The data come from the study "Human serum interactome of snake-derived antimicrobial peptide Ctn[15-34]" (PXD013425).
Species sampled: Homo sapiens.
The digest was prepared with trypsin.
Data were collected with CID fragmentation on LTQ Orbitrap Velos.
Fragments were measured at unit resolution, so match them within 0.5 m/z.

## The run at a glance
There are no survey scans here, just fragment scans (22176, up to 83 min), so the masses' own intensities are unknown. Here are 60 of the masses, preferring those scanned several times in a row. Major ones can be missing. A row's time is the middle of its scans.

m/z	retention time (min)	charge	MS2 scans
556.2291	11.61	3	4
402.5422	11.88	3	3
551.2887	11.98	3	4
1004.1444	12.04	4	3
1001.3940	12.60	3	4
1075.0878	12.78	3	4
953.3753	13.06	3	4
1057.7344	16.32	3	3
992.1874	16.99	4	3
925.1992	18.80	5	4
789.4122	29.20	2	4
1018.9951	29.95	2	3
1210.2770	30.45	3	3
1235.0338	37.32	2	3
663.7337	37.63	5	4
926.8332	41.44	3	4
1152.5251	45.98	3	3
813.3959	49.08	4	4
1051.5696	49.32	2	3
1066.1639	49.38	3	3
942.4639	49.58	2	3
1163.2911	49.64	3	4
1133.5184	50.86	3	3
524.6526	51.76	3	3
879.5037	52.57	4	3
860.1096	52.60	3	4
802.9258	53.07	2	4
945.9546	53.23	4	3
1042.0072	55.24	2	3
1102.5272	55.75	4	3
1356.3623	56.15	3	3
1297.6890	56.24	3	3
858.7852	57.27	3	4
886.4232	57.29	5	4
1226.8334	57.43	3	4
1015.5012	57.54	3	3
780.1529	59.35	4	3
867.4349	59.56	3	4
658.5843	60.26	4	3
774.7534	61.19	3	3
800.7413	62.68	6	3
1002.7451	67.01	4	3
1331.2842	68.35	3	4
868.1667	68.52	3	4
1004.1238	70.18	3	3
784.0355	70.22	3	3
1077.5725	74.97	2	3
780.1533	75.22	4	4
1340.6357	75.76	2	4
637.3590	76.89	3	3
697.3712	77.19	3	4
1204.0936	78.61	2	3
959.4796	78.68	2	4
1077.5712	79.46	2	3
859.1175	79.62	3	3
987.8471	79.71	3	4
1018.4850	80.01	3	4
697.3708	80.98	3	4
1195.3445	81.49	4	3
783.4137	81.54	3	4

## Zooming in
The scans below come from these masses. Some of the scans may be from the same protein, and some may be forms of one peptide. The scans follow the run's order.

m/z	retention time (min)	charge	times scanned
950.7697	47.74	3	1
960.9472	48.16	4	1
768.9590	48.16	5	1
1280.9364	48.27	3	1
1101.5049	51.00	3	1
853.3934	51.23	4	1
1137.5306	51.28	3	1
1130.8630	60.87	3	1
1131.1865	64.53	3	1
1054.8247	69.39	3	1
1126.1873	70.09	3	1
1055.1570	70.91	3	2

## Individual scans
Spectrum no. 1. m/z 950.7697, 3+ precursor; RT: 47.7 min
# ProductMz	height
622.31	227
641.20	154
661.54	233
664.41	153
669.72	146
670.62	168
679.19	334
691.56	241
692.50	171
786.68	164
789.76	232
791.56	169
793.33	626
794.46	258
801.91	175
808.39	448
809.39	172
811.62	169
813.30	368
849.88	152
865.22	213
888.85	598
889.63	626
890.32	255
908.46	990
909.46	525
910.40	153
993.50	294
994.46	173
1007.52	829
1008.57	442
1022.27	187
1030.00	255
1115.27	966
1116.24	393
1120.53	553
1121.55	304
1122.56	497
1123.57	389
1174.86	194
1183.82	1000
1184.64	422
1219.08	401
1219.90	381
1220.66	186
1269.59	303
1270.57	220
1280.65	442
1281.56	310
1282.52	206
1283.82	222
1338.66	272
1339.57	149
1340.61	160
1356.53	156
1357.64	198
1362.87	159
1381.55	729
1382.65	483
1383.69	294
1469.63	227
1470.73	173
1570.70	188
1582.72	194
Suggested sequence: ADVQAHGEGQEFSITC[Carbamidomethyl]LVDEEEMKK [0.99]
Assignments:
664.41 y5
793.33 y6
908.46 y7
1007.52 y8
1120.53 y9
1280.65 y10
1381.55 y11
691.56 y11++
791.56 y13++
865.22 y14++
1022.27 y17++
1115.27 y19++
1183.82 y20++
1219.08 y21++
813.30 y21+++
888.85 y23+++
622.31 b6
808.39 b8
1122.56 b11
1269.59 b12
1356.53 b13
1469.63 b14
1570.70 b15
993.50 b10 or y16++
794.46 y6 isotope
809.39 b8 isotope
909.46 y7 isotope
1008.57 y8 isotope
1121.55 y9 isotope
1123.57 b11 isotope
1270.57 b12 isotope
1281.56 y10 isotope
1382.65 y11 isotope
1470.73 b14 isotope

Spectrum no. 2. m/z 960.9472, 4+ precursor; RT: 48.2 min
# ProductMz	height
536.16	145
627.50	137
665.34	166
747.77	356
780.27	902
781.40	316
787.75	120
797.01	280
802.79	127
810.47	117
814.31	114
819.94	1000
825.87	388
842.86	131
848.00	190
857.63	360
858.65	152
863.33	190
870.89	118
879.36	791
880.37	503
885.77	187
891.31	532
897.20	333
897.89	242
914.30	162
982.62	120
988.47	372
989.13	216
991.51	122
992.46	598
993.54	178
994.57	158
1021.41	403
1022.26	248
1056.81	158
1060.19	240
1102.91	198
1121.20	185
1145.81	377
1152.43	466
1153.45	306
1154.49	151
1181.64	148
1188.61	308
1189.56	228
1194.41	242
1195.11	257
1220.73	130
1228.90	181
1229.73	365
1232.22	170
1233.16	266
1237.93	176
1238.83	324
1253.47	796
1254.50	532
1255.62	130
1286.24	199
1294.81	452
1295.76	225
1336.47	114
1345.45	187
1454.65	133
Suggested sequence: IADNKQSSFKADVQAHGEGQEFSITC[Carbamidomethyl]LVDEEEMK [0.99]
Assignments:
536.16 y4
665.34 y5
780.27 y6
879.36 y7
992.46 y8
1152.43 y9
1253.47 y10
991.51 b9
870.89 b16++
1056.81 b20++
1121.20 b21++
747.77 b21+++
1194.41 b22++
797.01 b22+++
825.87 b23+++
1294.81 b24++
1345.45 b25++
897.20 b25+++
988.47 b27+++
1021.41 b28+++
1145.81 b31+++
1188.61 b32+++
781.40 y6 isotope
880.37 y7 isotope
993.54 y8 isotope
1153.45 y9 isotope
1254.50 y10 isotope

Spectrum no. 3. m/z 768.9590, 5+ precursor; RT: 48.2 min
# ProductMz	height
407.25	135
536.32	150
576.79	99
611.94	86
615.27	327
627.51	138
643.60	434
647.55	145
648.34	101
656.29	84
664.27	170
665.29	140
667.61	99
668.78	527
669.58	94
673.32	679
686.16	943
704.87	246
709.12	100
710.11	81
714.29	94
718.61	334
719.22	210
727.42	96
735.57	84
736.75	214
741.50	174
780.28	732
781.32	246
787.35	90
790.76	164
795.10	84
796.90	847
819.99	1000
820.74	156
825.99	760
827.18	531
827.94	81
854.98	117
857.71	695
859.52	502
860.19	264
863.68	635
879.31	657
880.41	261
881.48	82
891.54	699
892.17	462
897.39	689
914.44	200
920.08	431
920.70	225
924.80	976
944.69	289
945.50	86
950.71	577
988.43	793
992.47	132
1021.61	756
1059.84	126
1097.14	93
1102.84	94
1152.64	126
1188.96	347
Same neutral mass as scan 2, in a different charge state and at about the same time. The peaks in common include scan 2's b23+++, b25+++, b27+++, y4, y6, y7, y8 and y9.
Suggested sequence: IADNKQSSFKADVQAHGEGQEFSITC[Carbamidomethyl]LVDEEEMK [0.90]
Assignments:
407.25 y3
536.32 y4
780.28 y6
879.31 y7
992.47 y8
1152.64 y9
576.79 y9++
627.51 y10++
727.42 y12++
704.87 b20+++
796.90 b22+++
825.99 b23+++
863.68 b24+++
897.39 b25+++
988.43 b27+++
1059.84 b29+++
950.71 b26+++ or y25+++
781.32 y6 isotope
880.41 y7 isotope

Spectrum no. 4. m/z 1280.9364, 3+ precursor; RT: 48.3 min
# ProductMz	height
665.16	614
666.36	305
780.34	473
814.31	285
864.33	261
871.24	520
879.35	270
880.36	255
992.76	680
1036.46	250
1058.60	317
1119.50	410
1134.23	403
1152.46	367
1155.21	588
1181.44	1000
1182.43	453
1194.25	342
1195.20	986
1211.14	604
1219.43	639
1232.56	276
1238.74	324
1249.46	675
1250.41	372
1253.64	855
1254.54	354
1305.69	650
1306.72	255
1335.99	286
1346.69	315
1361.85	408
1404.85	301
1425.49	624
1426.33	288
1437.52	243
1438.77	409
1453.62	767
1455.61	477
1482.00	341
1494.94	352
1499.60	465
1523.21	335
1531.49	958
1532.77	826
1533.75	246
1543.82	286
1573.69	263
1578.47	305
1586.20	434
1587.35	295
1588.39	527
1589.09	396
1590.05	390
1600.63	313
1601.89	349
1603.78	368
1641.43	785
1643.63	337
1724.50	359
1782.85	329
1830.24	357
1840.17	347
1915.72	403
Same neutral mass as scan 2, at another charge and at about the same time. The peaks in common include that scan's b16++, y5, y6, y7, y9 and y10.
Suggested sequence: IADNKQSSFKADVQAHGEGQEFSITC[Carbamidomethyl]LVDEEEMK [0.90]
Assignments:
665.16 y5
780.34 y6
879.35 y7
1152.46 y9
1253.64 y10
1453.62 y12
1600.63 y13
1155.21 y20++
1219.43 y21++
1361.85 y24++
1499.60 y26++
1586.20 y28++
1181.44 y31+++
1305.69 b12
1404.85 b13
1532.77 b14
1603.78 b15
871.24 b16++
992.76 b19++
1482.00 b27++
1531.49 b28++
1589.09 b29++
1232.56 b33+++
1335.99 b25-H2O++
1119.50 b10 or y19++
1425.49 b26++ or y25++
666.36 y5 isotope
1254.54 y10 isotope
1306.72 b12 isotope
1533.75 b14 isotope

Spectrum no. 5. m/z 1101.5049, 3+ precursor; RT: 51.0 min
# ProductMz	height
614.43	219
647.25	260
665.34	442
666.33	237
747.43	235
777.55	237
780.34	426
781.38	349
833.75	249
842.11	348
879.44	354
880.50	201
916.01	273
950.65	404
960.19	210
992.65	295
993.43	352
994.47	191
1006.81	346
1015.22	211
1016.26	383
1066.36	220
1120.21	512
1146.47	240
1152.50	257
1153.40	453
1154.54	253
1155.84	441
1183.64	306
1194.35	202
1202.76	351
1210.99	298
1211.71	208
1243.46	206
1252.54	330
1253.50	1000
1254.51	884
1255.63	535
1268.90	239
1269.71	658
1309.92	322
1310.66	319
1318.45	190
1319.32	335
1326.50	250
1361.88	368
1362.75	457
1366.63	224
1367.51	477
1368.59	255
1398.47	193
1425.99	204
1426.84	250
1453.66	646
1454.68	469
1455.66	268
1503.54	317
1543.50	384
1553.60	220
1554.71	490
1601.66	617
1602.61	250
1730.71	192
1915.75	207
Suggested sequence: QSSFKADVQAHGEGQEFSITC[Carbamidomethyl]LVDEEEMK picked at isotope +3 [0.45] or QSSFKADVQAHGEGQ[Deamidated]EFSITC[Carbamidomethyl]LVDEEEMK picked at isotope +2 [0.35]
The 1 Da shift has two readings: isotope or deamidation.
Assignments, assuming the first:
665.34 y5
780.34 y6
879.44 y7
992.65 y8
1152.50 y9
1253.50 y10
1366.63 y11
1453.66 y12
1268.90 y22++
1326.50 y23++
1361.88 y24++
1425.99 y25++
1210.99 b22++
1318.45 b24++
647.25 y5-H2O
1015.22 b19-H2O++
666.33 y5 isotope
880.50 y7 isotope
1254.51 y10 isotope
1454.68 y12 isotope

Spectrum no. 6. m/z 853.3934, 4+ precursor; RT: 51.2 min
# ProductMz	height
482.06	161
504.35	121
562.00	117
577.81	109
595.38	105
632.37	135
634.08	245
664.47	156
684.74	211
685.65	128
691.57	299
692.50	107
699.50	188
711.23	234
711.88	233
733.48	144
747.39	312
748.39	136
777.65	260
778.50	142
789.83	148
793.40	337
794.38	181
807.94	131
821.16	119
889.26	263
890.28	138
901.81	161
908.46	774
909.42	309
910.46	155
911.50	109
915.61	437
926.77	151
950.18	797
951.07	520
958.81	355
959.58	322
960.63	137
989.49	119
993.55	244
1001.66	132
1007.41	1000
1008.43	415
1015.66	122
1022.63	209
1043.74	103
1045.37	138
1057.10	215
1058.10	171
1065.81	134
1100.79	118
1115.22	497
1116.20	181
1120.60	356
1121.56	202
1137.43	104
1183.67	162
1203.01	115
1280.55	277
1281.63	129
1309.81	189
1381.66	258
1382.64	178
Relative to scan 1, the neutral mass is about 560.26 Da heavier. Recurring here: scan 1's y7, y8, y9, y10, y11, y11++, y19++ and y20++.
Suggested sequence: [Gln->pyro-Glu]-QSSFKADVQAHGEGQEFSITC[Carbamidomethyl]LVDEEEMKK [0.99]
Assignments:
664.47 y5
793.40 y6
908.46 y7
1007.41 y8
504.35 y8++
1120.60 y9
1280.55 y10
1381.66 y11
691.57 y11++
1115.22 y19++
1183.67 y20++
632.37 b6
747.39 b7
777.65 b15++
915.61 b17++
958.81 b18++
1015.66 b19++
1309.81 b24++
989.49 y8-H2O
1057.10 b20-H2O++
993.55 y16++ or y26+++
748.39 b7 isotope
794.38 y6 isotope
909.42 y7 isotope
1008.43 y8 isotope
1121.56 y9 isotope
1281.63 y10 isotope
1382.64 y11 isotope

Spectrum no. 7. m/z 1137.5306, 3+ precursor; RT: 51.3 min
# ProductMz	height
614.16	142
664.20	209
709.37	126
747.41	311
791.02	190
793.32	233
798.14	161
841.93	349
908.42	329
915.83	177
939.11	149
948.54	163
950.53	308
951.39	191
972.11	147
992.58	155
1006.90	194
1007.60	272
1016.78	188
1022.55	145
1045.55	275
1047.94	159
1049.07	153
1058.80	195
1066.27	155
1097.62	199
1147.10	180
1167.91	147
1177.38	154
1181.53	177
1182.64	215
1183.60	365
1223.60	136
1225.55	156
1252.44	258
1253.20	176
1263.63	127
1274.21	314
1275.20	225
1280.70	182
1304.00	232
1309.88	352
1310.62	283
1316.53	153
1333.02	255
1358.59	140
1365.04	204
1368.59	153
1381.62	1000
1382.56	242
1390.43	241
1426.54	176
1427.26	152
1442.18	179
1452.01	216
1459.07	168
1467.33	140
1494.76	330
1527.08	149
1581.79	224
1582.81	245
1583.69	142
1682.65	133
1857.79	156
Same neutral mass as scan 6, in a different charge state and at about the same time. Shared peaks include that scan's b7, b24++, y6, y7, y8, y10, y11 and y20++.
Suggested sequence: [Gln->pyro-Glu]-QSSFKADVQAHGEGQEFSITC[Carbamidomethyl]LVDEEEMKK [0.90]
Assignments:
793.32 y6
908.42 y7
1007.60 y8
1280.70 y10
1381.62 y11
1494.76 y12
1581.79 y13
1857.79 y15
1183.60 y20++
1390.43 y24++
747.41 b7
1045.55 b10
1182.64 b11
1368.59 b13
1682.65 b16
841.93 b16++
1066.27 b20++
1252.44 b23++
1309.88 b24++
1263.63 y10-NH3
1274.21 y22-H2O++
1382.56 y11 isotope
1582.81 y13 isotope

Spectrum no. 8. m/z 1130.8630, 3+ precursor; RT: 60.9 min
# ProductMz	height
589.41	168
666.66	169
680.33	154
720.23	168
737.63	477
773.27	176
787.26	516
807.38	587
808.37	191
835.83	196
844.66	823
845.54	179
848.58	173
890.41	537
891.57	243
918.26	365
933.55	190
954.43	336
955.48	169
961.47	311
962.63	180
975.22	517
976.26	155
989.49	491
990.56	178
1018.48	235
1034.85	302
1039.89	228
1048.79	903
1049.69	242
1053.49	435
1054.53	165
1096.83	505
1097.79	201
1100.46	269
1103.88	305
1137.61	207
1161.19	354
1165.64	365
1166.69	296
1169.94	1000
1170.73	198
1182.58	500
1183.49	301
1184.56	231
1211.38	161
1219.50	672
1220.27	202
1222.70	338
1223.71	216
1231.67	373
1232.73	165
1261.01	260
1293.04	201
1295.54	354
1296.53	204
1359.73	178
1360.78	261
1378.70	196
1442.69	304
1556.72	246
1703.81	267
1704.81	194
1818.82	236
Suggested sequence: GRFPLYNLGFGHNVDFNFLEVM[Oxidation]SMENNGR [0.95]
Assignments:
589.41 y5
720.23 y6
807.38 y7
954.43 y8
1053.49 y9
1182.58 y10
1295.54 y11
1442.69 y12
1556.72 y13
1703.81 y14
1818.82 y15
961.47 b8
1018.48 b9
1165.64 b10
1222.70 b11
1359.73 b12
680.33 b12++
737.63 b13++
787.26 b14++
844.66 b15++
918.26 b16++
975.22 b17++
1048.79 b18++
1169.94 b20++
1219.50 b21++
1293.04 b22++
933.55 a8
848.58 b7 or y22+++
808.37 y7 isotope
955.48 y8 isotope
962.63 b8 isotope
1054.53 y9 isotope
1166.69 b10 isotope
1183.49 y10 isotope
1223.71 b11 isotope
1296.53 y11 isotope
1704.81 y14 isotope

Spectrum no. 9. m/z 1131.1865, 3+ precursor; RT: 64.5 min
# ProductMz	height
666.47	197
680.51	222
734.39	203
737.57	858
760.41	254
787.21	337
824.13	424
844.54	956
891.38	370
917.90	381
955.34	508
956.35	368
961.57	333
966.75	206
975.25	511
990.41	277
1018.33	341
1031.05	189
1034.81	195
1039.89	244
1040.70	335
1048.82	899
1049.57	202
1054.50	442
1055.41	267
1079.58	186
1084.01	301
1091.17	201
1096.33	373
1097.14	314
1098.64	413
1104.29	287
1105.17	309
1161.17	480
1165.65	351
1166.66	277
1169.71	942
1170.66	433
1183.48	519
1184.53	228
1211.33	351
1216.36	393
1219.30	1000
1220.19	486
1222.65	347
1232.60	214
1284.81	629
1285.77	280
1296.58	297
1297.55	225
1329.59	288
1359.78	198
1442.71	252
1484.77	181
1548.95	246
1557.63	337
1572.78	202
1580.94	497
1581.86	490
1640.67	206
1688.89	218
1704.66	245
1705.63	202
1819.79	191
Relative to scan 8, this peptide measures about 0.97 Da heavier. The peaks in common include that scan's b13++, b14++, b15++, b16++, b17++, b18++, b20++ and b21++.
Suggested sequence: GRFPLYNLGFGHNVDFNFLEVMSM[Oxidation]ENN[Deamidated]GR [0.90] or GRFPLYNLGFGHNVDFNFLEVMSM[Oxidation]EN[Deamidated]NGR [0.05]
Too few site-determining ions to place the modification firmly.
Assignments, assuming the first:
955.34 y8
1054.50 y9
1183.48 y10
1296.58 y11
1557.63 y13
1704.66 y14
1819.79 y15
1216.36 y21++
1329.59 y23++
734.39 b6
961.57 b8
1165.65 b10
1222.65 b11
1359.78 b12
680.51 b12++
737.57 b13++
1572.78 b14
787.21 b14++
844.54 b15++
917.90 b16++
975.25 b17++
1048.82 b18++
1105.17 b19++
1169.71 b20++
1219.30 b21++
1284.81 b22++
1580.94 b27++
956.35 y8 isotope
1055.41 y9 isotope
1166.66 b10 isotope
1184.53 y10 isotope
1297.55 y11 isotope
1705.63 y14 isotope

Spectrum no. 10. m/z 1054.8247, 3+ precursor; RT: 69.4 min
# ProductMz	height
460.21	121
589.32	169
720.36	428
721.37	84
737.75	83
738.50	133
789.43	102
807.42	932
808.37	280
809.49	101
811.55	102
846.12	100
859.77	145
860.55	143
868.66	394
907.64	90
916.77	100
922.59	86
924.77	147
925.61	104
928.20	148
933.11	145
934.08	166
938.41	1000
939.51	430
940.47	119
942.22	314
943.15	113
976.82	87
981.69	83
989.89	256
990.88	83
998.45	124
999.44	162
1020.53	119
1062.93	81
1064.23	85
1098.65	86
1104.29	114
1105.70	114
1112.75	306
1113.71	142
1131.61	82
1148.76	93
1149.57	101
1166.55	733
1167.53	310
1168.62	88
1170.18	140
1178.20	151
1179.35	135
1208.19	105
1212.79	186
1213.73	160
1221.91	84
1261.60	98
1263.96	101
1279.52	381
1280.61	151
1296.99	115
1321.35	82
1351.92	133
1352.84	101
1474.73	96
Suggested sequence: FPLYNLGFGHNVDFNFLEVMSMENNGR picked at isotope +1 [0.70] or FPLYNLGFGHNVDFN[Deamidated]FLEVMSMENNGR [0.10] or FPLYNLGFGHN[Deamidated]VDFNFLEVMSMENNGR [0.05]
Assignments, assuming the first:
460.21 y4
589.32 y5
720.36 y6
807.42 y7
938.41 y8
1166.55 y10
1279.52 y11
1105.70 y19++
1321.35 y23++
1474.73 b13
811.55 b14++
868.66 b15++
942.22 b16++
998.45 b17++
1112.75 b19++
1178.20 b20++
1221.91 b21++
1351.92 b23++
1261.60 y11-H2O
933.11 b16-H2O++
1212.79 b21-H2O++
721.37 y6 isotope
808.37 y7 isotope
939.51 y8 isotope
1167.53 y10 isotope
1280.61 y11 isotope

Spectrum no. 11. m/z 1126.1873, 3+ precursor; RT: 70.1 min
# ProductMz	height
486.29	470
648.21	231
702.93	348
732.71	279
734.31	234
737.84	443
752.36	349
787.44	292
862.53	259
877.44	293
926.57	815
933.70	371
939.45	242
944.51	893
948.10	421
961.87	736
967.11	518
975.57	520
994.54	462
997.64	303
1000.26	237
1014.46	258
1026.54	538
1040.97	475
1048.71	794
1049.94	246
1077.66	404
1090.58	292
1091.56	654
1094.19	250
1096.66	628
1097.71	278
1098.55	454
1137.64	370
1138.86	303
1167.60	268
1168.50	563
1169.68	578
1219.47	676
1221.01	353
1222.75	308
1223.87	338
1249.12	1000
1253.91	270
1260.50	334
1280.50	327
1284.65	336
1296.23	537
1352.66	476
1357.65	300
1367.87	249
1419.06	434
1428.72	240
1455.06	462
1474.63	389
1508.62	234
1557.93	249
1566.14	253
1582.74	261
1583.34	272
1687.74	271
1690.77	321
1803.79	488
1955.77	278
Suggested sequence: GRFPLYNLGFGHN[Deamidated]VDFNFLEVMSMENN[Deamidated]GR [0.45] or GRFPLYN[Deamidated]LGFGHNVDFNFLEVMSMENN[Deamidated]GR [0.20] or GRFPLYNLGFGHN[Deamidated]VDFNFLEVMSMEN[Deamidated]NGR [0.10] or GRFPLYN[Deamidated]LGFGHNVDFNFLEVMSMEN[Deamidated]NGR [0.05]
Too few site-determining ions to place the modification firmly.
Assignments, assuming the first:
939.45 y8
1167.60 y10
1280.50 y11
1803.79 y15
1508.62 y26++
734.31 b6
1222.75 b11
1474.63 b13
787.44 b14++
975.57 b17++
1219.47 b21++
737.84 b13++ or b19+++

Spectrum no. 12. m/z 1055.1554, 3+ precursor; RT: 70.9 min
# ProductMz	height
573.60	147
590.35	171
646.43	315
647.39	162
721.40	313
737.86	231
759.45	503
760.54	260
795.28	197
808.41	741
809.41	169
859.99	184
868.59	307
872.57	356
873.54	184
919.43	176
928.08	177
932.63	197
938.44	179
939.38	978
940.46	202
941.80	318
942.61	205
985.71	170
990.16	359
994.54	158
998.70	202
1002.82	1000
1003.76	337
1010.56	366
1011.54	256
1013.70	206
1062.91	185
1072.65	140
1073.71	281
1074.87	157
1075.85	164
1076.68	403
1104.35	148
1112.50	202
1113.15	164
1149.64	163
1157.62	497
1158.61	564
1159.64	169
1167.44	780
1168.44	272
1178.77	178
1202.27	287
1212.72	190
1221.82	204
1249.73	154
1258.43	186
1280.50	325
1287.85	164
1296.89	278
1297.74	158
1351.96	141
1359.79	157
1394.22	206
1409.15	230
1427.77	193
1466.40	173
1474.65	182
Suggested sequence: FPLYNLGFGHNVDFNFLEVMSMEN[Deamidated]NGR picked at isotope +1 [0.85]
Assignments:
590.35 y5
721.40 y6
808.41 y7
939.38 y8
1167.44 y10
1280.50 y11
1427.77 y12
1359.79 b12
1474.65 b13
868.59 b15++
941.80 b16++
998.70 b17++
1062.91 b18++
1112.50 b19++
1221.82 b21++
1351.96 b23++
1409.15 b24++
1466.40 b25++
1212.72 b21-H2O++
737.86 b13++ or y19+++
809.41 y7 isotope
940.46 y8 isotope
1168.44 y10 isotope

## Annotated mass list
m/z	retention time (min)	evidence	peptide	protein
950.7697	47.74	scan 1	ADVQAHGEGQEFSITC[Carbamidomethyl]LVDEEEMKK	ITIH1
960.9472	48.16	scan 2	IADNKQSSFKADVQAHGEGQEFSITC[Carbamidomethyl]LVDEEEMK	ITIH1
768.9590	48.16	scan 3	IADNKQSSFKADVQAHGEGQEFSITC[Carbamidomethyl]LVDEEEMK	ITIH1
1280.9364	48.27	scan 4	IADNKQSSFKADVQAHGEGQEFSITC[Carbamidomethyl]LVDEEEMK	ITIH1
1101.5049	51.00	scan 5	QSSFKADVQAHGEGQEFSITC[Carbamidomethyl]LVDEEEMK picked at isotope +3 (uncertain)	ITIH1
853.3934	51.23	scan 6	[Gln->pyro-Glu]-QSSFKADVQAHGEGQEFSITC[Carbamidomethyl]LVDEEEMKK	ITIH1
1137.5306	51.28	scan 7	[Gln->pyro-Glu]-QSSFKADVQAHGEGQEFSITC[Carbamidomethyl]LVDEEEMKK	ITIH1
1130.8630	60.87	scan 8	GRFPLYNLGFGHNVDFNFLEVM[Oxidation]SMENNGR	ITIH1
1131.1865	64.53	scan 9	GRFPLYNLGFGHNVDFNFLEVMSM[Oxidation]ENN[Deamidated]GR (site uncertain)	ITIH1
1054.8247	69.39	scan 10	FPLYNLGFGHNVDFNFLEVMSMENNGR picked at isotope +1 (modification uncertain)	ITIH1
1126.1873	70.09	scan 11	GRFPLYNLGFGHN[Deamidated]VDFNFLEVMSMENN[Deamidated]GR (only a guess)	ITIH1, if the peptide is right
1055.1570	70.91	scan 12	FPLYNLGFGHNVDFNFLEVMSMEN[Deamidated]NGR picked at isotope +1	ITIH1

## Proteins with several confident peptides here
- Scans 1, 2, 3, 4, 5, 6, 7, 8, 9, 10 and 12: 6 peptides of Inter-alpha-trypsin inhibitor heavy chain H1 (ITIH1, P19827). These scans cover residues 426-454 and 515-549 of its 911 residues. Scan 11 may belong here too.